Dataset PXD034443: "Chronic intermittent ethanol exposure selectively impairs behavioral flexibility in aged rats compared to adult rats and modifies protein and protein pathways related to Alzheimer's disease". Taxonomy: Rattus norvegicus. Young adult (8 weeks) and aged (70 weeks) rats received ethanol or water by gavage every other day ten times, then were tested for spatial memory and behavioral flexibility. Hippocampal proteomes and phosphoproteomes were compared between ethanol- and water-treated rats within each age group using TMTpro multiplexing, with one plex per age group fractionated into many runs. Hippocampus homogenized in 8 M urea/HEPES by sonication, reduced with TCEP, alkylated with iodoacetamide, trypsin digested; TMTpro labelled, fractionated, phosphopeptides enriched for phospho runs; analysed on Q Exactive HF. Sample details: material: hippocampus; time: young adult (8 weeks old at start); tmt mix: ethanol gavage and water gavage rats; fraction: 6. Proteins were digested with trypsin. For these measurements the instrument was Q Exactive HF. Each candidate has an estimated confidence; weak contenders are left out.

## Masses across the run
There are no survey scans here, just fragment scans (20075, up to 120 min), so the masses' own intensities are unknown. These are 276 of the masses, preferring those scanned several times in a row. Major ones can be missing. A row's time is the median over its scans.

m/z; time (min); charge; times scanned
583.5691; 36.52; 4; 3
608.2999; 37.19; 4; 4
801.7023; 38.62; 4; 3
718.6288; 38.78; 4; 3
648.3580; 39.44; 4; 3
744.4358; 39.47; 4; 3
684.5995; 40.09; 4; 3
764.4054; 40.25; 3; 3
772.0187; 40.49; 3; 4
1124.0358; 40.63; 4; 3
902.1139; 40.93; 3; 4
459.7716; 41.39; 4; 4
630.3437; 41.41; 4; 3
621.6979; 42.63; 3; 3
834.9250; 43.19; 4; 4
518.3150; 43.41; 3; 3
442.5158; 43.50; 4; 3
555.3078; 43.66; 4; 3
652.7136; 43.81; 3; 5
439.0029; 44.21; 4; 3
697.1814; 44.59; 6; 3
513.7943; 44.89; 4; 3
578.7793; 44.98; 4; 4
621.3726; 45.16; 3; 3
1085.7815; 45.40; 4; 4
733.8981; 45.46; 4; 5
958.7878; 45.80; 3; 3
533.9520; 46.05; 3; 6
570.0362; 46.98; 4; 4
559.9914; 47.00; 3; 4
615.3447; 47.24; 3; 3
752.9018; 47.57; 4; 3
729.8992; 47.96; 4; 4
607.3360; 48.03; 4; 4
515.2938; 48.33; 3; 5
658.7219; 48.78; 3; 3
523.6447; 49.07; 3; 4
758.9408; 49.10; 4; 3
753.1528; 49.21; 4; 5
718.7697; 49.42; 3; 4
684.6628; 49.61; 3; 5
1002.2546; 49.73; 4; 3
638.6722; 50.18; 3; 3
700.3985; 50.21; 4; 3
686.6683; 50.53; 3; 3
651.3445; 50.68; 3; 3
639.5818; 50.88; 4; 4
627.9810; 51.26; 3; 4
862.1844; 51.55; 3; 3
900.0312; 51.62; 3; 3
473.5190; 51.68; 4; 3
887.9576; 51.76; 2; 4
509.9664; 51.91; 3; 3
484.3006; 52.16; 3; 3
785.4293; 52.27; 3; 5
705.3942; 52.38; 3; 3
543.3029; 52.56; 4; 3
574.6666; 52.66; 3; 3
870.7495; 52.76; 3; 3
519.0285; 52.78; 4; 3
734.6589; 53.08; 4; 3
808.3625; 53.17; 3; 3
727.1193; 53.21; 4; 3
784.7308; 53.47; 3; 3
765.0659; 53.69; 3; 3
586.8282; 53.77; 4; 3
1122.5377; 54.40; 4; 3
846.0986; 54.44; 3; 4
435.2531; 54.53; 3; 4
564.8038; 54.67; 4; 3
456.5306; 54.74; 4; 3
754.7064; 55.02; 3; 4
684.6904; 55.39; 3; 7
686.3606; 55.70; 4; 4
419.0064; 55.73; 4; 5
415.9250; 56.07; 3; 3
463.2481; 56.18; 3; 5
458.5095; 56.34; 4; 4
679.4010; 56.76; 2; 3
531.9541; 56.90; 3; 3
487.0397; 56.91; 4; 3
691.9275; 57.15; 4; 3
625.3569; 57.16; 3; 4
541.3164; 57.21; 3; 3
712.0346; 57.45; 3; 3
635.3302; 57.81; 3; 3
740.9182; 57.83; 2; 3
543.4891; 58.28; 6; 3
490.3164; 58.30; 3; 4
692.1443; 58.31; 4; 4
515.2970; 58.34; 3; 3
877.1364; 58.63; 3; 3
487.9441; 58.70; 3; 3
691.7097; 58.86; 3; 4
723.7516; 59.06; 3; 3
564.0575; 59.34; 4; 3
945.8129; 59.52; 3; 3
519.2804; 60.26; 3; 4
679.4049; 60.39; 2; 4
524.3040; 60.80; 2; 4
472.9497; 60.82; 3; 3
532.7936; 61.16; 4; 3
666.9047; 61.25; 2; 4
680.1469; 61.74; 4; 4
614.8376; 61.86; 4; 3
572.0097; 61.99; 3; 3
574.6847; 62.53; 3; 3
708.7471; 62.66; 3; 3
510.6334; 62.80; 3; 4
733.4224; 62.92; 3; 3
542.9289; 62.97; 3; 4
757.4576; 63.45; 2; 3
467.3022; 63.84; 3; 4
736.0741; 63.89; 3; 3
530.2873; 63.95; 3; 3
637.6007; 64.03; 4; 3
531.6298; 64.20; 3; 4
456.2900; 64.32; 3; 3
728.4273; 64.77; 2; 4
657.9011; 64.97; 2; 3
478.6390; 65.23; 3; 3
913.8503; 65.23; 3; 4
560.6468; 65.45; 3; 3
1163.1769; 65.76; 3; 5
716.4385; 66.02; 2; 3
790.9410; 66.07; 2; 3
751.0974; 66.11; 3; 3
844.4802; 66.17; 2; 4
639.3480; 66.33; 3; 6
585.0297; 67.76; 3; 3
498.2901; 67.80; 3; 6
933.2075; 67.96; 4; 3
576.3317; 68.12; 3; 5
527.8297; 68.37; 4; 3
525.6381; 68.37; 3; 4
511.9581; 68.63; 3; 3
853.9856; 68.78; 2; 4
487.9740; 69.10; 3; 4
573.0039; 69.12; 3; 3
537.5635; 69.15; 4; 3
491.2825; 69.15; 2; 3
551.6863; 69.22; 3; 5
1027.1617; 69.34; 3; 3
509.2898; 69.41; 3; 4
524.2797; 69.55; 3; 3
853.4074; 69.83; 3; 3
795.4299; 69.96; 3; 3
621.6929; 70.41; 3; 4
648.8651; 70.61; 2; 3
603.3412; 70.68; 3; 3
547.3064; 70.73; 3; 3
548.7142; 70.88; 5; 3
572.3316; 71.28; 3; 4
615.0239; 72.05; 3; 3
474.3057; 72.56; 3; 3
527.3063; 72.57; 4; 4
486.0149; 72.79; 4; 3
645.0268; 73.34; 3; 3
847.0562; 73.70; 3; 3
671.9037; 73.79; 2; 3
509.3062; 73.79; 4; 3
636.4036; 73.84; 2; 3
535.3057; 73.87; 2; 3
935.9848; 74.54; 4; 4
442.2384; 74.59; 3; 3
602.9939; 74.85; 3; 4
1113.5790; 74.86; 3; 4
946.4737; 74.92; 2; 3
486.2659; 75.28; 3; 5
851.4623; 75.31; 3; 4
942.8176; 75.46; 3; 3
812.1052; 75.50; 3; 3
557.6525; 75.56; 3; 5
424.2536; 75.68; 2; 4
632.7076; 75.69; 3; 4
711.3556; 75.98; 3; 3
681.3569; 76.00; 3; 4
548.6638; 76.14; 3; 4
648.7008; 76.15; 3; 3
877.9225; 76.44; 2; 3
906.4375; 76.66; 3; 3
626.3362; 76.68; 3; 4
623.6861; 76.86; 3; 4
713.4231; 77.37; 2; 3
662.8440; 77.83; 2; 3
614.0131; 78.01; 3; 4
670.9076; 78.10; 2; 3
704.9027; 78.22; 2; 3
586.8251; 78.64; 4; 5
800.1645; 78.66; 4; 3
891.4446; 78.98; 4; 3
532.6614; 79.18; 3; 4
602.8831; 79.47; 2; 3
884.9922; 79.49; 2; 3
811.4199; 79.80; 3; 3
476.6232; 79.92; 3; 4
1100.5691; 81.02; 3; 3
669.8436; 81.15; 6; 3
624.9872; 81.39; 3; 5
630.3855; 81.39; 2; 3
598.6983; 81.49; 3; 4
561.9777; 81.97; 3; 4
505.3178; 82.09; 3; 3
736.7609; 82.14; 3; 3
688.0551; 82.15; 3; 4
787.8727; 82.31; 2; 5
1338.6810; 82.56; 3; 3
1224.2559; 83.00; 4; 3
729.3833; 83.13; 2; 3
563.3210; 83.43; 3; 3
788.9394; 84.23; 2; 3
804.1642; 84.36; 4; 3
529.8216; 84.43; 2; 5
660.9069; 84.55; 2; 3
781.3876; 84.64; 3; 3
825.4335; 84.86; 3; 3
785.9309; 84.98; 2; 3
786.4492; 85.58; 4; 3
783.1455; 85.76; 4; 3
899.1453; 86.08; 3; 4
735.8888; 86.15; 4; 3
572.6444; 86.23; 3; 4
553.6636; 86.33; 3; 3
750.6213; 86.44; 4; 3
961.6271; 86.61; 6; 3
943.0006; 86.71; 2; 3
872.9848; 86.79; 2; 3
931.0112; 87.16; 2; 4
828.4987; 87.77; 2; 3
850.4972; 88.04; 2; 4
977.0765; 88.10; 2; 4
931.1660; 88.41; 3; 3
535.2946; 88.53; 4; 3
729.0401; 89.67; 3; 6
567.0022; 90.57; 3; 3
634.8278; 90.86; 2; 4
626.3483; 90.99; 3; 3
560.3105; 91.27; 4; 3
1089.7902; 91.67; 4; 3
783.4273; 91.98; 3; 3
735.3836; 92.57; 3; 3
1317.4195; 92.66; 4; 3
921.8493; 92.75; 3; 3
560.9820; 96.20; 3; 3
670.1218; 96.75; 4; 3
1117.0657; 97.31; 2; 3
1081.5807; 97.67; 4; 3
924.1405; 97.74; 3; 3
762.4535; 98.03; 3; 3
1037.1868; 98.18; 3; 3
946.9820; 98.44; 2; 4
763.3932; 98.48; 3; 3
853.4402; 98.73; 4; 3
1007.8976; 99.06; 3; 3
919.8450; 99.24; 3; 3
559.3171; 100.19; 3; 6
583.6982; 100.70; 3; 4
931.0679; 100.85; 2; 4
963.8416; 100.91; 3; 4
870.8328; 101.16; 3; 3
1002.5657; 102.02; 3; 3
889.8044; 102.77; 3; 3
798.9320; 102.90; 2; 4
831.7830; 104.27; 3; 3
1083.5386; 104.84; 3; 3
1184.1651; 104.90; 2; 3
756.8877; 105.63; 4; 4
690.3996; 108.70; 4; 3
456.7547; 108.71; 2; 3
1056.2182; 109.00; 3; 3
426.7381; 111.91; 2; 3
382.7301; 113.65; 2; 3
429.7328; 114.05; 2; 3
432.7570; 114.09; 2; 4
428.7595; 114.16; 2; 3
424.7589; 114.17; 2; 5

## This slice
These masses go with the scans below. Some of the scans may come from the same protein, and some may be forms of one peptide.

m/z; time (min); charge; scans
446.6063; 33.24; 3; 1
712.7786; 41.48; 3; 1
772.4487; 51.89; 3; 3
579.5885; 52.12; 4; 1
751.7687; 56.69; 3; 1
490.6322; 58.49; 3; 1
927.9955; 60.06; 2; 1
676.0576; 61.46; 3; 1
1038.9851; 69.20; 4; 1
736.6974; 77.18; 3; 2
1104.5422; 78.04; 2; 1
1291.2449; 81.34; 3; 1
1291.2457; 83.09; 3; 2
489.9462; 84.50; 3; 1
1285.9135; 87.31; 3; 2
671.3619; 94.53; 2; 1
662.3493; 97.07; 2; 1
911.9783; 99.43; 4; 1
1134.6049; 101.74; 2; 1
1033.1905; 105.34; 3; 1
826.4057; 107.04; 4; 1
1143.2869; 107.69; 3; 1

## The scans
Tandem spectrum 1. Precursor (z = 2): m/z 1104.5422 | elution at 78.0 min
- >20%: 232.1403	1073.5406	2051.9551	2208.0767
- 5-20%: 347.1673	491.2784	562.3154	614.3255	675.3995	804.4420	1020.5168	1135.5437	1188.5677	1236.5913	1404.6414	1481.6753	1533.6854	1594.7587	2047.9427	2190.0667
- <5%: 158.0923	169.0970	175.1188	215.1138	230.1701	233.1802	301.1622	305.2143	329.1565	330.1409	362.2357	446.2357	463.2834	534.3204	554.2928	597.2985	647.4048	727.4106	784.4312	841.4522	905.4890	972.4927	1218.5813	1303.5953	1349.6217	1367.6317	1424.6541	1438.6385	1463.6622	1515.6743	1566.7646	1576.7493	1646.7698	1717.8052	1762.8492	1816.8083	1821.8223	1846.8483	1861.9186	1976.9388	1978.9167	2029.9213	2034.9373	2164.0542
Peptide: [TMTpro]-GEAIETDDTMGGIPAVN[Deamidated]GR
Match confidence: 0.99
Protein: 1-phosphatidylinositol-4-phosphate 5-kinase (Pip5k1c, F1M8H6)
Annotated peaks: p at 2208.08, y2 at 232.14, y11 at 1073.54, y6 at 614.33, y3 at 347.17, y12 at 1188.57, b13 at 1594.76, b12 at 1481.68, b8 at 1135.54, b3 at 562.32, b4 at 675.40, b5 at 804.44, y14 at 1404.64, b7 at 1020.52, b2 at 491.28, y15 at 1533.69, b9 at 1236.59, y9 at 841.45, y17 at 1717.81, a13 at 1566.76, b17 at 1976.94, y1 at 175.12, b10 at 1367.63, y6-17 at 597.30, y16 at 1646.77, b1 at 362.24, b11 at 1424.65, b6 at 905.49, y13 at 1303.60, y10 at 972.49, a4 at 647.40, y3-17 at 330.14, y8 at 784.43, a3 at 534.32, tag ion at 305.21, y3-18 at 329.16, b9-18 at 1218.58, a2 at 463.28, y4 at 446.24, y2-17 at 215.11, b10-18 at 1349.62, y15-18 at 1515.67, int PA at 169.10, y7 at 727.41, b15 at 1762.85, b12-18 at 1463.66, b16 at 1861.92, y1-17 at 158.09, b13-18 at 1576.75, y18 at 1846.85

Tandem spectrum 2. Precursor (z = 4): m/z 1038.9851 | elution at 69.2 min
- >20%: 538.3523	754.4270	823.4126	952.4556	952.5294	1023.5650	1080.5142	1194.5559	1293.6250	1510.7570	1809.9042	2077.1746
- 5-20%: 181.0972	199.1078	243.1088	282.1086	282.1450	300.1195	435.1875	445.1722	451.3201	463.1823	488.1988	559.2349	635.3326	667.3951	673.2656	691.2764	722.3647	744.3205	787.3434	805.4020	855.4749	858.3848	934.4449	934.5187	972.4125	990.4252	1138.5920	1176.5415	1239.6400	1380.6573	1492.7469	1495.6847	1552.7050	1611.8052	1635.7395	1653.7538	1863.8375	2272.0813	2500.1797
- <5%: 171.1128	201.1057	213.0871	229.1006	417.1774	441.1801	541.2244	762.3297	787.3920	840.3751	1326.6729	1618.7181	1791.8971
Peptide: [TMTpro]-TNDSTEQNVSDGTPMPDSYPTTPSSTDAPTSESK[TMTpro]
Match confidence: 0.99
Protein: E3 ubiquitin-protein ligase HUWE1 (Huwe1, P51593)
Annotated peaks: y6 at 952.53, b9 at 1293.63, y12 at 1510.76, b8 at 1194.56, b6 at 952.46, y2 at 538.35, y15 at 1809.90, b7 at 1080.51, y7 at 1023.57, y4 at 754.43, b5 at 823.41, b13 at 1653.75, y1 at 451.32, y3 at 667.40, b4 at 722.36, b3 at 635.33, y5 at 855.47, b6-18 at 934.44, b5-18 at 805.40, b11 at 1495.68, y8 at 1138.59, int PSSTD at 488.20, int PSSTDA at 559.23, b13-18 at 1635.74, b10 at 1380.66, int PDS at 300.12, y6-18 at 934.52, y13 at 1611.81, y19 at 2272.08, int PMPDSY at 691.28, b15-18 at 1863.84, y21 at 2500.18, y12-18 at 1492.75, int PDSY at 463.18, int TP at 199.11, b8-18 at 1176.54, b12 at 1552.71, y9 at 1239.64, int PDS-18 at 282.11, int TP-18 at 181.10, int QN at 243.11, int PM at 229.10, int PM-28 at 201.11, int TP-28 at 171.11, int PD at 213.09, y15-18 at 1791.90, int PMPD at 441.18, y10 at 1326.67

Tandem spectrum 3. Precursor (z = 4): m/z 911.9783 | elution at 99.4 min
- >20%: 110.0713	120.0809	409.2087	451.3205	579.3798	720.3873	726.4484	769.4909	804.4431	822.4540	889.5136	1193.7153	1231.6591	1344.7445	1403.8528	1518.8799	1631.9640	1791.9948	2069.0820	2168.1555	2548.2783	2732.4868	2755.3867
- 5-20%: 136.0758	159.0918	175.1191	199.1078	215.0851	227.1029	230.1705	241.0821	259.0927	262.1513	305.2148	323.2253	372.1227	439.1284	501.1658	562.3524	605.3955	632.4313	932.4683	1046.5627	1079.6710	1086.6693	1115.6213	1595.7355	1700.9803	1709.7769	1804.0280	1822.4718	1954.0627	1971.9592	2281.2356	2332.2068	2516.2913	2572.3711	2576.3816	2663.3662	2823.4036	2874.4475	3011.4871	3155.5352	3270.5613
Peptide: [TMTpro]-DK[TMTpro]LNNPLDIC[Carbamidomethyl]YDVLC[Carbamidomethyl]ENAYFQK[TMTpro]
Match confidence: 0.90
Protein: WD repeat domain 11 (Wdr11, A0A8I6ACB1)
Annotated peaks: b8 at 1518.88, b9 at 1631.96, b5 at 1193.72, y1 at 451.32, y3 at 726.45, b10 at 1791.99, imm(F) at 120.08, y2 at 579.38, b7 at 1403.85, y4 at 889.51, imm(Y) at 136.08, int C[Carbamidomethyl]YD at 439.13, y2-17 at 562.35, tag ion at 305.21, b4 at 1079.67

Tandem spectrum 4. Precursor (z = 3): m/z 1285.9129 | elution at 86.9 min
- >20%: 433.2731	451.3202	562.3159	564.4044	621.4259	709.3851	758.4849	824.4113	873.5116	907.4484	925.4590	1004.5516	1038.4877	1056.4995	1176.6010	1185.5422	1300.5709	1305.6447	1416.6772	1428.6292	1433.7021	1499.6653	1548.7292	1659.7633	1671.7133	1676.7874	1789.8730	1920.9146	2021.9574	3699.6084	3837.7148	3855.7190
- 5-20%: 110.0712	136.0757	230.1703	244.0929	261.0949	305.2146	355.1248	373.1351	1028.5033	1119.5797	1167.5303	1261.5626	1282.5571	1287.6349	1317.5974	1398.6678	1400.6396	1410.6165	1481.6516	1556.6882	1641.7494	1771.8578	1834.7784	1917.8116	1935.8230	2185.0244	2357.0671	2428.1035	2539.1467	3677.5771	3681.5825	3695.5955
Peptide: [TMTpro]-QEFDTMEDQAGDYTMLQDQEGDMDHGLK[TMTpro]
Match confidence: 0.99
Protein: Microtubule-associated protein tau (Mapt, P19332)
Annotated peaks: y4 at 758.48, y3 at 621.43, b8 at 1300.57, b4 at 824.41, b5 at 925.46, b10 at 1499.67, y8 at 1176.60, b7 at 1185.54, b6 at 1056.50, p at 3855.72, y10-17 at 1416.68, y11 at 1548.73, y1 at 451.32, b9 at 1428.63, y6 at 1004.55, y12-17 at 1659.76, y13 at 1789.87, y9 at 1305.64, b2 at 562.32, b1 at 433.27, b12 at 1671.71, y5 at 873.51, b3 at 709.39, y10 at 1433.70, y14 at 1920.91, y12 at 1676.79, b6-18 at 1038.49, y2 at 564.40, b5-18 at 907.45, y15 at 2021.96, y16 at 2185.02, b10-18 at 1481.65, b14 at 1935.82, y7 at 1119.58, imm(Y) at 136.08, b11 at 1556.69, int DQ at 244.09, b8-18 at 1282.56, y18 at 2357.07, imm(H) at 110.07, tag ion at 305.21, b14-18 at 1917.81, int EDQ-18 at 355.12, y9-18 at 1287.63, b9-18 at 1410.62, b13 at 1834.78, b7-18 at 1167.53, a6 at 1028.50, y20-17 at 2539.15, y19 at 2428.10, a9 at 1400.64, y13-18 at 1771.86, int EDQ at 373.14

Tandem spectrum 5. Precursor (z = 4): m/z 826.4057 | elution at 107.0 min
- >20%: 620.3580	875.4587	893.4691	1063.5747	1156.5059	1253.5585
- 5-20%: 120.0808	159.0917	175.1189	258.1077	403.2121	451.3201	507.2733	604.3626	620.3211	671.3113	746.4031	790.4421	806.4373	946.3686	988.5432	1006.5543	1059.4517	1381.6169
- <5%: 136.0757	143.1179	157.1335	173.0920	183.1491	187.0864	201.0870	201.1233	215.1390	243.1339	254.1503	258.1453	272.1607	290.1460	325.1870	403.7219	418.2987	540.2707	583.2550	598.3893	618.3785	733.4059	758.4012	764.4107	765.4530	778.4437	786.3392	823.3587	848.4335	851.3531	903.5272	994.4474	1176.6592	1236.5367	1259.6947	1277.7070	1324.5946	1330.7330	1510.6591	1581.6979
Peptide: [TMTpro]-SDIWSLGITAIEMAEGAPPLC[Carbamidomethyl]DMHPMR
Match confidence: 0.50
Competing matches: [TMTpro]-SDLWSLGITAIEMAEGAPPLC[Carbamidomethyl]DMHPMR, probability 0.50
Protein: Misshapen-like kinase 1 (Mink1, F1LP90)
Annotated peaks (first sequence): y10 at 1253.56, b7 at 1063.57, y9 at 1156.51, b5 at 893.47, b5-18 at 875.46, b3 at 620.36, b2 at 507.27, b4 at 806.44, imm(W) at 159.09, y5 at 671.31, b6-18 at 988.54, y3 at 403.21, y12 at 1381.62, y7 at 946.37, b6 at 1006.55, y1 at 175.12, y8 at 1059.45, int AEG at 258.11, b9-18 at 1259.69, b10-18 at 1330.73, b8 at 1176.66, y10-17 at 1236.54, b9 at 1277.71, int GIT-18 at 254.15, y13 at 1510.66, y6 at 786.34, y4 at 540.27, int IE at 243.13, int PPLC[Carbamidomethyl]D at 583.26, y14 at 1581.70, y11 at 1324.59, int TA at 173.09, a4 at 778.44, int GIT at 272.16, int IT at 215.14, int SLG at 258.15, int AE at 201.09, int SL at 201.12

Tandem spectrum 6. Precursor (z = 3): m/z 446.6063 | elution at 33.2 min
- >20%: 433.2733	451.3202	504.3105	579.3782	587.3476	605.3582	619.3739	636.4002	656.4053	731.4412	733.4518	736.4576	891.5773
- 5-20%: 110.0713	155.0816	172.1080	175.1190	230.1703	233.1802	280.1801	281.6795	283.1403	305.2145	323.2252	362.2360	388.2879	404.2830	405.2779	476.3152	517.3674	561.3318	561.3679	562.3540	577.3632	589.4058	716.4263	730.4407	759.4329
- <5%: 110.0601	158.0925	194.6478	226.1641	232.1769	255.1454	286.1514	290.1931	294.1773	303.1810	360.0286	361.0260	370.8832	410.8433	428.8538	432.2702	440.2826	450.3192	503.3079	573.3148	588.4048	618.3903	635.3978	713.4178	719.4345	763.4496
Peptide: [TMTpro]-GAATPGQK[TMTpro]
Match confidence: 0.99
Protein: Microtubule-associated protein tau (Mapt, P19332)
Annotated peaks: b3 at 504.31, y4 at 733.45, y3 at 636.40, y1 at 451.32, b4 at 605.36, b2 at 433.27, a6 at 731.44, y2 at 579.38, y3-17 at 619.37, b4-18 at 587.35, int PG at 155.08, a4 at 577.36, a3 at 476.32, y2-18 at 561.37, tag ion at 305.21, y4-17 at 716.43, b1 at 362.24, y2-17^2 at 281.68, int PGQ at 283.14, b6 at 759.43, y2-17 at 562.35, a2 at 405.28, y1^2 at 226.16, y3-18 at 618.39, y2^2 at 290.19

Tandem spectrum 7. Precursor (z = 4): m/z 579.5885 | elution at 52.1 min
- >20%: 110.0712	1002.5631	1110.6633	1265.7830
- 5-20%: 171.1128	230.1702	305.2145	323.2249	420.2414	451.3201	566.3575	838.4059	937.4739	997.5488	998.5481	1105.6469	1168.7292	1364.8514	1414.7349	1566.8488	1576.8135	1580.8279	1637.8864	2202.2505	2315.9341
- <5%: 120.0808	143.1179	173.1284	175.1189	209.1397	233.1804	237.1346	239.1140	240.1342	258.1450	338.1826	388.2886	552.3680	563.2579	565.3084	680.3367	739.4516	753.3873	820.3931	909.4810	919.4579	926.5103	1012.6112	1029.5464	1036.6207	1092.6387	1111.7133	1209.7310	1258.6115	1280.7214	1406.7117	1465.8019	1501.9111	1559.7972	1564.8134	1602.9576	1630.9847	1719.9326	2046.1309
Peptide: IGSLDNITHVPGGGNK[TMTpro]K[TMTpro]
Match confidence: 0.99
Protein: Microtubule-associated protein tau (Mapt, P19332)
Annotated peaks: y7 at 1265.78, imm(H) at 110.07, y6 at 1168.73, y8 at 1364.85, y1 at 451.32, b2 at 171.11, y16 at 2202.25, tag ion at 305.21, a2 at 143.12, y10 at 1602.96, y5 at 1111.71, y9 at 1501.91, int THV at 338.18, b3 at 258.15, b3-18 at 240.13, b11-18^2 at 565.31

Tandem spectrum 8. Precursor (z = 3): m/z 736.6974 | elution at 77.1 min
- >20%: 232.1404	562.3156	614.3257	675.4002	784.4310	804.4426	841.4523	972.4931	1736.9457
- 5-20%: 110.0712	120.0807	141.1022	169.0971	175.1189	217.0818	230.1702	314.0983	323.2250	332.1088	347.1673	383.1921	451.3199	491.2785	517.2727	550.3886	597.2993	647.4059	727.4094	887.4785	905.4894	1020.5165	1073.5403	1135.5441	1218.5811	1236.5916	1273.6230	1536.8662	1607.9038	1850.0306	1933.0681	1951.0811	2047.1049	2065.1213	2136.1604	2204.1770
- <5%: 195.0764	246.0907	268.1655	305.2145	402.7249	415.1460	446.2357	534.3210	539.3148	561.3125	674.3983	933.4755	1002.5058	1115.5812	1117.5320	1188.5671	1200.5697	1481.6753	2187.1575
The same neutral mass as scan 1, at another charge. The peaks in common include scan 1's y4, y6, y7, y8, y9, y10, y11 and y12.
Peptide: [TMTpro]-GEAIETDDTMGGIPAVN[Deamidated]GR
Match confidence: 0.99
Protein: 1-phosphatidylinositol-4-phosphate 5-kinase (Pip5k1c, F1M8H6)
Annotated peaks: y6 at 614.33, y9 at 841.45, b4 at 675.40, b5 at 804.44, b3 at 562.32, y2 at 232.14, y10 at 972.49, y8 at 784.43, b9 at 1236.59, b8 at 1135.54, b6 at 905.49, b9-18 at 1218.58, b7 at 1020.52, b2 at 491.28, int PA at 169.10, int TDD at 332.11, int TD at 217.08, y6-17 at 597.30, a4 at 647.41, y11 at 1073.54, int PA-28 at 141.10, y5 at 517.27, y7 at 727.41, y3 at 347.17, b6-18 at 887.48, y1 at 175.12, int TDD-18 at 314.10, int PAVN[Deamidated] at 383.19, b8-18 at 1117.53, y4 at 446.24, int GIP at 268.17, tag ion at 305.21, b12 at 1481.68, b7-18 at 1002.51, y12 at 1188.57, a3 at 534.32, int MGG at 246.09

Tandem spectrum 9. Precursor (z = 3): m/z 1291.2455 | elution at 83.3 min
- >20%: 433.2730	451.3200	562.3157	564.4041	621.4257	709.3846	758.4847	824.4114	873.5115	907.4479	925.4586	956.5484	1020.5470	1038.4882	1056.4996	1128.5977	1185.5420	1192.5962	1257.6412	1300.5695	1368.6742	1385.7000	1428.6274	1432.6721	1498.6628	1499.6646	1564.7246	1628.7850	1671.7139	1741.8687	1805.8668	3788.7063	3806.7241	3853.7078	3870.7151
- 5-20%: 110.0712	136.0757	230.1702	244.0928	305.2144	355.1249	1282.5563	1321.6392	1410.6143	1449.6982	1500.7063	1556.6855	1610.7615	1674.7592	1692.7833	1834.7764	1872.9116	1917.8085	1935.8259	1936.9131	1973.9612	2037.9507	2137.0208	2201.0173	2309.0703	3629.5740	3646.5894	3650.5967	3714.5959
Compared with scan 4, this peptide measures about 16.00 Da heavier. The peaks in common include scan 4's b12, b13, b14, y1, y2, y3, y4 and y5. Moved by the same mass: scan 4's y6 to 1020.55, y8 to 1192.60, y9 to 1321.64, y10 to 1449.70, y11 to 1564.72.
Peptide: [TMTpro]-QEFDTMEDQAGDYTMLQDQEGDM[Oxidation]DHGLK[TMTpro]
Match confidence: 0.99
Protein: Microtubule-associated protein tau (Mapt, P19332)
Annotated peaks: b4 at 824.41, b8 at 1300.57, y3 at 621.43, b7 at 1185.54, y4 at 758.48, b5 at 925.46, b6 at 1056.50, b9 at 1428.63, y1 at 451.32, y8-64 at 1128.60, y8 at 1192.60, b2 at 562.32, b10 at 1499.66, b12 at 1671.71, b3 at 709.38, b1 at 433.27, y10-17 at 1432.67, y11 at 1564.72, y6 at 1020.55, y13-64 at 1741.87, y6-64 at 956.55, y5 at 873.51, b6-18 at 1038.49, y13 at 1805.87, y2 at 564.40, y10-64 at 1385.70, y12-64 at 1628.79, y9-64 at 1257.64, b5-18 at 907.45, y9 at 1321.64, y10 at 1449.70, y16-64 at 2137.02, y14-64 at 1872.91, b11 at 1556.69, y12 at 1692.78, imm(Y) at 136.08, y15-64 at 1973.96, int DQ at 244.09, b14 at 1935.83, y16 at 2201.02, tag ion at 305.21, b8-18 at 1282.56, b14-18 at 1917.81, b9-18 at 1410.61, y14 at 1936.91, y15 at 2037.95, y18-64 at 2309.07, b13 at 1834.78, y12-18 at 1674.76, imm(H) at 110.07

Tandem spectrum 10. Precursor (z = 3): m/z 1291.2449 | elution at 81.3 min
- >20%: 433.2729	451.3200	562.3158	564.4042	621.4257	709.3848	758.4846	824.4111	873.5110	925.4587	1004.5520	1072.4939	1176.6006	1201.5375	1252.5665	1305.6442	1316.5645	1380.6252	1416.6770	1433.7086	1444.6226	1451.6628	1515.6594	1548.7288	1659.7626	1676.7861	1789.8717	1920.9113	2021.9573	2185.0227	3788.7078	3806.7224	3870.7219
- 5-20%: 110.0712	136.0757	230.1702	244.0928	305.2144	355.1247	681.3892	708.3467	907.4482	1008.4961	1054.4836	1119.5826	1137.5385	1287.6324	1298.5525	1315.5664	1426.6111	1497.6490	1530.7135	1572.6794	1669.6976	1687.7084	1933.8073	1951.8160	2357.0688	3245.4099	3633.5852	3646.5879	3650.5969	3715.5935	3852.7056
Same precursor as scan 9, but 2 min earlier. A modification may sit on another residue here, which would move the fragments between the two sites. Shared peaks include scan 9's b3, b4, b5, y1, y2, y3, y4 and y5.
Peptide: [TMTpro]-QEFDTM[Oxidation]EDQAGDYTMLQDQEGDMDHGLK[TMTpro]
Match confidence: 0.99
Protein: Microtubule-associated protein tau (Mapt, P19332)
Annotated peaks: y4 at 758.48, y3 at 621.43, b4 at 824.41, y8 at 1176.60, y11 at 1548.73, b10 at 1515.66, y10-17 at 1416.68, y1 at 451.32, y6 at 1004.55, b5 at 925.46, y13 at 1789.87, b8-64 at 1252.57, b8 at 1316.56, y9 at 1305.64, y12-17 at 1659.76, b2 at 562.32, b3 at 709.38, b9 at 1444.62, y12 at 1676.79, b1 at 433.27, b7 at 1201.54, y10 at 1433.71, b6 at 1072.49, y14 at 1920.91, b10-64 at 1451.66, b9-64 at 1380.63, y5 at 873.51, y16 at 2185.02, y15 at 2021.96, y2 at 564.40, b7-64 at 1137.54, a3 at 681.39, b12 at 1687.71, b10-18 at 1497.65, y7 at 1119.58, y18 at 2357.07, b6-18 at 1054.48, int DQ at 244.09, imm(Y) at 136.08, b6-64 at 1008.50, b8-18 at 1298.55, b11 at 1572.68, y9-18 at 1287.63, imm(H) at 110.07, b5-18 at 907.45, tag ion at 305.21, b9-18 at 1426.61, b14 at 1951.82, b12-18 at 1669.70, y11-18 at 1530.71, b14-18 at 1933.81, y10-18^2 at 708.35

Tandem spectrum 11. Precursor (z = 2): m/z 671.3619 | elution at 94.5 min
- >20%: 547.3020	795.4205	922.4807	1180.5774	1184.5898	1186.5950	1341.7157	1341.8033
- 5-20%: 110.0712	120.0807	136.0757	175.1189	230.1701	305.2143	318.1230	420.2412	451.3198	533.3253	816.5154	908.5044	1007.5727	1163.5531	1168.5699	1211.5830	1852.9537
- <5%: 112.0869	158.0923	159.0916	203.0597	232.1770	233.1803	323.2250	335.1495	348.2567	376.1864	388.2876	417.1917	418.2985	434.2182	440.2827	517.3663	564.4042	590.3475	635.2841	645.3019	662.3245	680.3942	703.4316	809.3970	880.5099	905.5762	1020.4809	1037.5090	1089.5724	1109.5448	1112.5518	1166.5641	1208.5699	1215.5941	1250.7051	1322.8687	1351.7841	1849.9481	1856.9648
Peptide: [TMTpro]-DLFDLVC[Carbamidomethyl]R
Match confidence: 0.99
Protein: Merlin (Nf2, Q63648)
Annotated peaks: p at 1341.72, y4 at 547.30, y7 at 922.48, b4 at 795.42, y1 at 175.12, b5 at 908.50, y2-17 at 318.12, imm(F) at 120.08, b1 at 420.24, b6 at 1007.57, tag ion at 305.21, b2 at 533.33, b3 at 680.39, y2 at 335.15, y6 at 809.40, int LFD at 376.19, y5 at 662.32, y1-17 at 158.09, y3 at 434.22, y3-17 at 417.19, imm(R-17) at 112.09, y5-17 at 645.30, a5 at 880.51

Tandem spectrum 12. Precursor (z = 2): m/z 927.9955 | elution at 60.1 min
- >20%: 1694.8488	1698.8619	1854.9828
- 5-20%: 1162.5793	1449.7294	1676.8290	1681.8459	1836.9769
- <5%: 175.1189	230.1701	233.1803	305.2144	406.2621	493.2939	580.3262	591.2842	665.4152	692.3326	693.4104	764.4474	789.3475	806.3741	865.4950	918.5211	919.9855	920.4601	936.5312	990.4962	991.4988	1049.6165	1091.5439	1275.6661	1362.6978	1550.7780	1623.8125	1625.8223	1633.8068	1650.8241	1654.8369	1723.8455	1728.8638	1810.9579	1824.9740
Peptide: [TMTpro]-TSSIATALNTSGAGGSR
Match confidence: 0.99
Protein: Misshapen-like kinase 1 (Mink1, F1LP90)
Annotated peaks: p at 1854.98, y13 at 1162.58, y16 at 1449.73, y12 at 1091.54, b5 at 764.45, b3 at 580.33, b4 at 693.41, b1 at 406.26, y15 at 1362.70, b7 at 936.53, b6 at 865.50, y14 at 1275.67, b8 at 1049.62, y9 at 806.37, y11 M+1 at 991.50, b2 at 493.29, b7-18 at 918.52, y11 at 990.50, y1 at 175.12, a4 at 665.42, tag ion at 305.21, y8 at 692.33, y7 at 591.28, y9-17 at 789.35

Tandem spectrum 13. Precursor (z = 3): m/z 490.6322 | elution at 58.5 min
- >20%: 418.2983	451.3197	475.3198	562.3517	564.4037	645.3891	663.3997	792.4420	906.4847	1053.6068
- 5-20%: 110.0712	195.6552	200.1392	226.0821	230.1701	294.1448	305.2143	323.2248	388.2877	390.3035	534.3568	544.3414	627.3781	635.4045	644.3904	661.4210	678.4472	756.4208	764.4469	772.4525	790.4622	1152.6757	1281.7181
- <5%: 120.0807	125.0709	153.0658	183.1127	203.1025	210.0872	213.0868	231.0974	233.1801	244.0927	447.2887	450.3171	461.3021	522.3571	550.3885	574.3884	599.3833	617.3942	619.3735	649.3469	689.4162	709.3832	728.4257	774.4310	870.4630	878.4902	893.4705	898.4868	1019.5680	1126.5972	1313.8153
Peptide: [TMTpro]-IGSTENLK[TMTpro]
Match confidence: 0.99
Protein: Microtubule-associated protein tau (Mapt, P19332)
Annotated peaks: y1 at 451.32, b5 at 792.44, b2 at 475.32, b3 at 562.35, b4-18 at 645.39, b1 at 418.30, b4 at 663.40, b6 at 906.48, y2 at 564.40, b3-18 at 544.34, tag ion at 305.21, y3-17 at 661.42, y3 at 678.45, a1 at 390.30, a3 at 534.36, y4-17 at 790.46, a5 at 764.45, a4 at 635.40, int EN-18 at 226.08, a6 at 878.49, b5-18 at 774.43, int TE at 231.10, int TE-28 at 203.10, int EN at 244.09, b7 at 1019.57, int TE-18 at 213.09

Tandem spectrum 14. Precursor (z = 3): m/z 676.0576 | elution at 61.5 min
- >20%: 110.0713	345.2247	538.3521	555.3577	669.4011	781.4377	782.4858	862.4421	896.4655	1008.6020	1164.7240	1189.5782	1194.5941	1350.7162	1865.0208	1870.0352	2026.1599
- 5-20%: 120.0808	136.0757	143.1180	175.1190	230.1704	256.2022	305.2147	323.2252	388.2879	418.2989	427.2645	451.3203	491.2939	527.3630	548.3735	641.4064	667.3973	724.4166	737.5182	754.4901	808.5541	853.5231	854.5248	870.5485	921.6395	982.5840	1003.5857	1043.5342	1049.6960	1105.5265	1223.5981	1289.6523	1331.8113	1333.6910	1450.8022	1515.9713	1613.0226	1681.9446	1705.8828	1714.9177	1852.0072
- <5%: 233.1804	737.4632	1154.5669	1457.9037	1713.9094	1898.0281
Peptide: [TMTpro]-K[TMTpro]AIQDPAFSDGIR
Match confidence: 0.99
Protein: E3 ubiquitin-protein ligase HUWE1 (Huwe1, P51593)
Annotated peaks: y8 at 862.44, p at 2026.16, y3 at 345.22, b5 at 1164.72, y1 at 175.12, tag ion at 305.21, imm(F) at 120.08, y12 at 1289.65, b3 at 921.64, y10 at 1105.53, b2 at 808.55, b4 at 1049.70, b1 at 737.52, b10 at 1681.94

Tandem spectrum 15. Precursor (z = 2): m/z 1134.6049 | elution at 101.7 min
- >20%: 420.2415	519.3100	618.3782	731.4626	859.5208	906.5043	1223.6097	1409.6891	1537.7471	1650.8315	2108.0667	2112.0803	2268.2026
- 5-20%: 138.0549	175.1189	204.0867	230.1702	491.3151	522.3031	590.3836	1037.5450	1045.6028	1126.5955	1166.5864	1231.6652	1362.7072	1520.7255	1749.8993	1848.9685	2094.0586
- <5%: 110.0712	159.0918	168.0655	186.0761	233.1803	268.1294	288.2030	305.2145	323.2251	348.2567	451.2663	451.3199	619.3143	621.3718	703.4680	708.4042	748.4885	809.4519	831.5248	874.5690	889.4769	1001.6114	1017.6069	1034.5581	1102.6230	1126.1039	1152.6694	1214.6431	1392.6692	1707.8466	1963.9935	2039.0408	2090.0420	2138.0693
Peptide: [TMTpro]-DVVLQWGEMPTSVAYIR
Match confidence: 0.99
Protein: a variant or close relative of Misshapen-like kinase 1 (Mink1, F1LP90)
Annotated peaks: p at 2268.20, y12 at 1409.69, b3 at 618.38, y11 at 1223.61, b1 at 420.24, b5 at 859.52, y14 at 1650.83, b4 at 731.46, b2 at 519.31, y13 at 1537.75, y8 at 906.50, y9 at 1037.55, y16 at 1848.97, y15 at 1749.90, b8 at 1231.67, y1 at 175.12, y13-17 at 1520.73, b9 at 1362.71, b6 at 1045.60, y10 at 1166.59, a3 at 590.38, a2 at 491.32, y4 at 522.30, a5 at 831.52, b7 at 1102.62, tag ion at 305.21, y6 at 708.40, a6 at 1017.61, a4 at 703.47, b15-17 at 1963.99, y8-17 at 889.48, y3 at 451.27, y5 at 621.37, y12-17 at 1392.67, y7 at 809.45, b8-17 at 1214.64, imm(W) at 159.09, y2 at 288.20

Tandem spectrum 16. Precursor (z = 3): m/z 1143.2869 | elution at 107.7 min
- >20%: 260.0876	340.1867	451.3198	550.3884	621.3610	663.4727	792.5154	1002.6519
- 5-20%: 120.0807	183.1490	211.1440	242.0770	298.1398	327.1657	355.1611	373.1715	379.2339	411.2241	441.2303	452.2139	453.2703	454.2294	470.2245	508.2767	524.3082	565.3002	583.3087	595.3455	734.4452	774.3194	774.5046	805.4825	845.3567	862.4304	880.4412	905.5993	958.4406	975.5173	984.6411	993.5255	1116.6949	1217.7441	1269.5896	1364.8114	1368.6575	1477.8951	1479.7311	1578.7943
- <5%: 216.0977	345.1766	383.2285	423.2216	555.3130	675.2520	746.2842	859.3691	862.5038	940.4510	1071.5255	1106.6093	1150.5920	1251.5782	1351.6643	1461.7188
Peptide: DGSIPLPAEILAGGC[Carbamidomethyl]AGGSQVIFTNPLEIVK[TMTpro]
Match confidence: 0.99
Protein: Electrogenic aspartate/glutamate antiporter SLC25A12, mitochondrial (Slc25a12, F1LX07)
Annotated peaks: y6 at 1002.65, y2 at 550.39, y1 at 451.32, y3 at 663.47, y4 at 792.52, b3 at 260.09, int PLE at 340.19, int PLPAEI at 621.36, y7 at 1116.69, int IP-28 at 183.15, int LPAE at 411.22, int PAE at 298.14, b4-18 at 355.16, y9 at 1364.81, int PLPAE at 508.28, int IP at 211.14, y8 at 1217.74, b6-18 at 565.30, int PAEIL at 524.31, y5 at 905.60, b3-18 at 242.08, b5 at 470.22, int PLEI at 453.27, int PAEILA at 595.35, y4-18 at 774.50, b6 at 583.31, y6-18 at 984.64, b4 at 373.17, b5-18 at 452.21, y10 at 1477.90, imm(F) at 120.08, b10 at 993.53, b10-18 at 975.52, int NPLE at 454.23, int PLPA at 379.23, b9 at 880.44, b9-18 at 862.43, a4 at 345.18, int SQ at 216.10, b11 at 1106.61, a6 at 555.31

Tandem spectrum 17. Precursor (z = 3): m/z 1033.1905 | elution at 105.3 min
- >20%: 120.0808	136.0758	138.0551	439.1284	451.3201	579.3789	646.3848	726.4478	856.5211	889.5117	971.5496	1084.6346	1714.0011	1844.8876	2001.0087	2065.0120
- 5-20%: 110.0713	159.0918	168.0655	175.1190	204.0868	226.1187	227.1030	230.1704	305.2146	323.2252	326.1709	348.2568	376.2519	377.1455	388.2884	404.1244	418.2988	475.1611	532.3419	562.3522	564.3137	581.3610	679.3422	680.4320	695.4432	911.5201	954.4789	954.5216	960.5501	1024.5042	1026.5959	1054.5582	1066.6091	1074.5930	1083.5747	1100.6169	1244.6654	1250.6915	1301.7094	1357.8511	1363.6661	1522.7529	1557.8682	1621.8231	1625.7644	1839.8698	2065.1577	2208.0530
Compared with scan 3, the neutral mass is about 547.33 Da lighter. The peaks in common include scan 3's y1, y2, y3 and y4. Moved by the same mass: that scan's b4 to 532.34 (b2 here), b5 to 646.38 (b3 here), b7 to 856.52 (b5 here), b8 to 971.55 (b6 here), b9 to 1084.63 (b7 here).
Peptide: [TMTpro]-LNNPLDIC[Carbamidomethyl]YDVLC[Carbamidomethyl]ENAYFQK[TMTpro]
Match confidence: 0.99
Protein: WD repeat domain 11 (Wdr11, A0A8I6ACB1)
Annotated peaks: b6 at 971.55, y1 at 451.32, b7 at 1084.63, b3 at 646.38, y3 at 726.45, y4 at 889.51, imm(Y) at 136.08, imm(F) at 120.08, y2 at 579.38, b5 at 856.52, int C[Carbamidomethyl]YD at 439.13, b10 at 1522.75, b1 at 418.30, int PLD at 326.17, tag ion at 305.21, b8 at 1244.67, y5 at 960.55, b6-17 at 954.52, b11 at 1621.82, y8 at 1363.67, y6 at 1074.59, y2-17 at 562.35, int C[Carbamidomethyl]ENA at 475.16, b2 at 532.34, int C[Carbamidomethyl]EN at 404.12

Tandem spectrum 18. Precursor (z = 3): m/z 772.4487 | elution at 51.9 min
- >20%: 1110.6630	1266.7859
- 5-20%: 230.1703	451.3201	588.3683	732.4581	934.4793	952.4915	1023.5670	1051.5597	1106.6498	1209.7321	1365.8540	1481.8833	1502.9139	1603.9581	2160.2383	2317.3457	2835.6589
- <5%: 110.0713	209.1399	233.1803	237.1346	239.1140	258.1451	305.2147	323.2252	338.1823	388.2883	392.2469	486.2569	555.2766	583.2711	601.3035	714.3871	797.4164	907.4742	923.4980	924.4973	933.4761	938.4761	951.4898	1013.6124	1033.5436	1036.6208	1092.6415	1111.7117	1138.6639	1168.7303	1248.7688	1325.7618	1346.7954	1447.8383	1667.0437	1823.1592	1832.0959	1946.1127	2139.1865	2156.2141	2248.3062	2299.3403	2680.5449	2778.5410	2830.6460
Same neutral mass as scan 7, at another charge and at about the same time. Recurring here: scan 7's b3, y1, y5 and y6.
Peptide: IGSLDNITHVPGGGNK[TMTpro]K[TMTpro]
Match confidence: 0.90
Protein: Microtubule-associated protein tau (Mapt, P19332)
Annotated peaks: y1 at 451.32, imm(H) at 110.07, tag ion at 305.21, b6-17 at 583.27, b16-17^2 at 924.50, b9 at 951.49, b3 at 258.15, y6 at 1168.73, b5 at 486.26, b9-18 at 933.48, a9 at 923.50, y5 at 1111.71

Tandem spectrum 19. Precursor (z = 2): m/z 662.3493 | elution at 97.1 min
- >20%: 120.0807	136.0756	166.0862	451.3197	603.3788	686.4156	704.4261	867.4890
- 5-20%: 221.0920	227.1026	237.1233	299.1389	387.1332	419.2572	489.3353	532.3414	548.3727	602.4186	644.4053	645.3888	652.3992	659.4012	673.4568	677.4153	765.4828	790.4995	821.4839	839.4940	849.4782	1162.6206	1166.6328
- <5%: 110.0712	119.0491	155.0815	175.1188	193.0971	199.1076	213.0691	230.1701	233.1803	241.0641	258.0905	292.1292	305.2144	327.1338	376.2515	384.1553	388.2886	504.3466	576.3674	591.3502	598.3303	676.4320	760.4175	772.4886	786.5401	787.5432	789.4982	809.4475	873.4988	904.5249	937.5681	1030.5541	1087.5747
Peptide: [TMTpro]-NIATYYGAF
Match confidence: 0.99
Protein: Misshapen-like kinase 1 (Mink1, F1LP90)
Annotated peaks: imm(Y) at 136.08, b4 at 704.43, b4-18 at 686.42, b3 at 603.38, b5 at 867.49, imm(F) at 120.08, y1 at 166.09, b2 at 532.34, b5-18 at 849.48, b1 at 419.26, int YG at 221.09, a5 at 839.49, y2 at 237.12, int YY-28 at 299.14, tag ion at 305.21, a2 at 504.35, a4 at 676.43, int YYG at 384.16, b7 at 1087.57, int YGA at 292.13, int YY at 327.13, b6 at 1030.55, int YG-28 at 193.10

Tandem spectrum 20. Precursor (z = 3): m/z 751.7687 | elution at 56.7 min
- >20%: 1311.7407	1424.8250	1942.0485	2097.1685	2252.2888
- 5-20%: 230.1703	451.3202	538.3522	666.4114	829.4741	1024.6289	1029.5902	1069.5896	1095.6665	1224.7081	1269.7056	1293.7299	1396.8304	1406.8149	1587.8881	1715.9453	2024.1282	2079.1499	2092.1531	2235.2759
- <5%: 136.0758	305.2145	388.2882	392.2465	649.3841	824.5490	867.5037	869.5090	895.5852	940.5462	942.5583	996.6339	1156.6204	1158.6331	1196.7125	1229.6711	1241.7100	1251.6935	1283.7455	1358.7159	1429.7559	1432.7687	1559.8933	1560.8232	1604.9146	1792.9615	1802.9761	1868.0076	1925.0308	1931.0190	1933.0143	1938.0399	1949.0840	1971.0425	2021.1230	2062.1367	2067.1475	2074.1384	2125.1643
Peptide: [TMTpro]-SK[TMTpro]AEAESLYQSK[TMTpro]
Match confidence: 0.99
Protein: Keratin, type II cytoskeletal 1 (KRT1, P04264, Homo sapiens) (or a close relative), a common contaminant
Annotated peaks: b7 at 1311.74, b8 at 1424.83, b6 at 1224.71, y2 at 538.35, y4 at 829.47, b9 at 1587.89, y3 at 666.41, b4 at 1024.63, b8-18 at 1406.81, b10 at 1715.95, y1 at 451.32, a8 at 1396.83, y6 at 1029.59, b7-18 at 1293.73, b5 at 1095.67, tag ion at 305.21, y10 at 1429.76, y8 at 1229.67, a7 at 1283.75, y3-17 at 649.38, y5 at 942.56, a9 at 1559.89, a6 at 1196.71, y7 at 1158.63, b11 at 1802.98, b3 at 895.59, y9 at 1358.72, imm(Y) at 136.08, b2 at 824.55, b1 at 392.25, a4 at 996.63

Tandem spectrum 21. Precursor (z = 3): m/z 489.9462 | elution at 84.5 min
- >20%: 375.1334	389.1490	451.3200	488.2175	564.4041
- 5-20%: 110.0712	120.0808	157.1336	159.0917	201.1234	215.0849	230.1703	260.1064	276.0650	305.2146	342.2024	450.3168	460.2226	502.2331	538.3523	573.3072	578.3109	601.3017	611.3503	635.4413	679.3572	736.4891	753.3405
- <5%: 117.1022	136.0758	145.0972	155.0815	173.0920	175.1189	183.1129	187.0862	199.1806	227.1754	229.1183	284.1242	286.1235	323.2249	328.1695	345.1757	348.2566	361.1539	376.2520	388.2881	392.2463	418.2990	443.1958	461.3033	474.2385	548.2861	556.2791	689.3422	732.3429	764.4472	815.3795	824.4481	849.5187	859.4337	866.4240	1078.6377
Peptide: VC[Carbamidomethyl]DLIMTAIK[TMTpro]
Match confidence: 0.99
Protein: E3 ubiquitin-protein ligase HUWE1 (Huwe1, P51593)
Annotated peaks: y1 at 451.32, y2 at 564.40, b3 at 375.13, int C[Carbamidomethyl]DL at 389.15, b4 at 488.22, int C[Carbamidomethyl]D at 276.07, b5 at 601.30, y3 at 635.44, int C[Carbamidomethyl]DLI at 502.23, tag ion at 305.21, y7-18^2 at 538.35, b2 at 260.11, a4 at 460.22, a5 at 573.31, int DLI at 342.20, y4 at 736.49, int DL-28 at 201.12, int DL at 229.12, int TA-28 at 145.10, b7-18 at 815.38, int LI at 227.18, y5-18 at 849.52, int TA at 173.09, int LI-28 at 199.18, int TA-18 at 155.08, b6 at 732.34

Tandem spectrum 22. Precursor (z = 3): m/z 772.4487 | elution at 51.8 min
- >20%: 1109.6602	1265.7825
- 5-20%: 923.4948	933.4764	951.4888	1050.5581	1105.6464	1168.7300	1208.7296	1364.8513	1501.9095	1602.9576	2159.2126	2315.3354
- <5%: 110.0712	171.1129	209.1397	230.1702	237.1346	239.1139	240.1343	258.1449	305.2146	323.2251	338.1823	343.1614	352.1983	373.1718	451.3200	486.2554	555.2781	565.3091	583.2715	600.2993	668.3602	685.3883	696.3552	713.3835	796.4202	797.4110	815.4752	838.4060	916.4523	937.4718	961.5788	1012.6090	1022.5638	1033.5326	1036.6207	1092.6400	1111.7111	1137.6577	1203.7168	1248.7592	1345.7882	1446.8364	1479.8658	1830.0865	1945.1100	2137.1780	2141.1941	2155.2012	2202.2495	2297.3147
Same precursor as scan 18 and at about the same time. Recurring here: that scan's b3, b5, b9, y1, y5 and y6.
Peptide: IGSLDNITHVPGGGNK[TMTpro]K[TMTpro]
Match confidence: 0.99
Protein: Microtubule-associated protein tau (Mapt, P19332)
Annotated peaks: y7 at 1265.78, y8 at 1364.85, p at 2315.34, b9 at 951.49, b10 at 1050.56, y10 at 1602.96, b9-18 at 933.48, a9 at 923.49, y9 at 1501.91, y6 at 1168.73, a10 at 1022.56, int TH at 239.11, imm(H) at 110.07, int THV at 338.18, b6-17 at 583.27, y1 at 451.32, b6 at 600.30, b3 at 258.14, int HV-28 at 209.14, b7 at 713.38, y13 at 1945.11, y16 at 2202.25, b10-17 at 1033.53, int HV at 237.13, y5 at 1111.71, tag ion at 305.21, int PGGGNK[TMTpro] at 815.48, y12 at 1830.09, b3-18 at 240.13, b5 at 486.26, b11-18^2 at 565.31, int LDN at 343.16, y7-17 at 1248.76, b7-17 at 696.36, b2 at 171.11, int GSLD at 373.17, a7 at 685.39, b8-18 at 796.42, int ITH at 352.20, b8-17 at 797.41

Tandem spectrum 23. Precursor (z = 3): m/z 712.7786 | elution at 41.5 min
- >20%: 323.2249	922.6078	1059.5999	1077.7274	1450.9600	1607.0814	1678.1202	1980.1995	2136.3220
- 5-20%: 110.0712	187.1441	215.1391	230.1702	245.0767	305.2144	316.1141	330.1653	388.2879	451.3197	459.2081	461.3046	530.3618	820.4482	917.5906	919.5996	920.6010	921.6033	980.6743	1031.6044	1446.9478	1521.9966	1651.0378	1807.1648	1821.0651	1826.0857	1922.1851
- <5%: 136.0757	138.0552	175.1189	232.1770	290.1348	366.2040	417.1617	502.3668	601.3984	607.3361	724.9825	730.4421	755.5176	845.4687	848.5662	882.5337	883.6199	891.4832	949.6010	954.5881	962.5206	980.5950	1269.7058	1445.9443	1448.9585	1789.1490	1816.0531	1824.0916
Peptide: TLDEAPK[TMTpro]PPK[TMTpro]K[TMTpro]
Match confidence: 0.99
Protein: Misshapen-like kinase 1 (Mink1, F1LP90)
Annotated peaks: y4 at 1077.73, y6 at 1607.08, p at 2136.32, b7 at 1059.60, y7 at 1678.12, a2 at 187.14, y3 at 980.67, tag ion at 305.21, y8 at 1807.16, y1 at 451.32, y9 at 1922.19, b3 at 330.17, int DEA at 316.11, b2 at 215.14, a7 at 1031.60, b4 at 459.21, y8-18 at 1789.15, int EAPK[TMTpro] at 730.44, int APK[TMTpro] at 601.40, y5^2 at 755.52, y2 at 883.62

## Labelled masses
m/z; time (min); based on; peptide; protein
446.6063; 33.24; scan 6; [TMTpro]-GAATPGQK[TMTpro]; Mapt
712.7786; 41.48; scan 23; TLDEAPK[TMTpro]PPK[TMTpro]K[TMTpro]; Mink1
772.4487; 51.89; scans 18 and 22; IGSLDNITHVPGGGNK[TMTpro]K[TMTpro]; Mapt
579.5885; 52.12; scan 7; IGSLDNITHVPGGGNK[TMTpro]K[TMTpro]; Mapt
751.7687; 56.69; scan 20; [TMTpro]-SK[TMTpro]AEAESLYQSK[TMTpro]; KRT1 of Homo sapiens (or a close relative), a contaminant
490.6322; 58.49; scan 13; [TMTpro]-IGSTENLK[TMTpro]; Mapt
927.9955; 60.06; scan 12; [TMTpro]-TSSIATALNTSGAGGSR; Mink1
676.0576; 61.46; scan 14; [TMTpro]-K[TMTpro]AIQDPAFSDGIR; Huwe1
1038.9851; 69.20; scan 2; [TMTpro]-TNDSTEQNVSDGTPMPDSYPTTPSSTDAPTSESK[TMTpro]; Huwe1
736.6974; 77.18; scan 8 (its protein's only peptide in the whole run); [TMTpro]-GEAIETDDTMGGIPAVN[Deamidated]GR; Pip5k1c (rests on one peptide)
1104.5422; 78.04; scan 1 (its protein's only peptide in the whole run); [TMTpro]-GEAIETDDTMGGIPAVN[Deamidated]GR; Pip5k1c (rests on one peptide)
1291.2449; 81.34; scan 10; [TMTpro]-QEFDTM[Oxidation]EDQAGDYTMLQDQEGDMDHGLK[TMTpro]; Mapt
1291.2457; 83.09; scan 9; [TMTpro]-QEFDTMEDQAGDYTMLQDQEGDM[Oxidation]DHGLK[TMTpro]; Mapt
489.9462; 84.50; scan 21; VC[Carbamidomethyl]DLIMTAIK[TMTpro]; Huwe1
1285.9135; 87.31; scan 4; [TMTpro]-QEFDTMEDQAGDYTMLQDQEGDMDHGLK[TMTpro]; Mapt
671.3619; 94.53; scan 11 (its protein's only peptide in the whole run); [TMTpro]-DLFDLVC[Carbamidomethyl]R; Nf2 (rests on one peptide)
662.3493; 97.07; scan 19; [TMTpro]-NIATYYGAF; Mink1
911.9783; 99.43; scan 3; [TMTpro]-DK[TMTpro]LNNPLDIC[Carbamidomethyl]YDVLC[Carbamidomethyl]ENAYFQK[TMTpro]; Wdr11
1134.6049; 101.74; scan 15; [TMTpro]-DVVLQWGEMPTSVAYIR; a variant or close relative of Mink1
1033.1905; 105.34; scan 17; [TMTpro]-LNNPLDIC[Carbamidomethyl]YDVLC[Carbamidomethyl]ENAYFQK[TMTpro]; Wdr11
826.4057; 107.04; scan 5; [TMTpro]-SDIWSLGITAIEMAEGAPPLC[Carbamidomethyl]DMHPMR (I or L uncertain); Mink1
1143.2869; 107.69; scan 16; DGSIPLPAEILAGGC[Carbamidomethyl]AGGSQVIFTNPLEIVK[TMTpro]; Slc25a12

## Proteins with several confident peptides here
- Scans 2, 14 and 21: 3 peptides of E3 ubiquitin-protein ligase HUWE1 (Huwe1, P51593). These scans cover residues 593-605, 1537-1546 and 2803-2836 of its 4454 residues.
- Scans 3 and 17: 2 peptides of WD repeat domain 11 (Wdr11, A0A8I6ACB1). These scans cover residues 957-978 of its 1224 residues.
- Scans 4, 6, 7, 9, 10, 13, 18 and 22: 4 peptides of Microtubule-associated protein tau (Mapt, P19332). These scans cover residues 6-33, 467-474, 571-578 and 665-681 of its 752 residues.
- Scans 5, 12, 15, 19 and 23: 5 peptides of Misshapen-like kinase 1 (Mink1, F1LP90) or of its close relatives.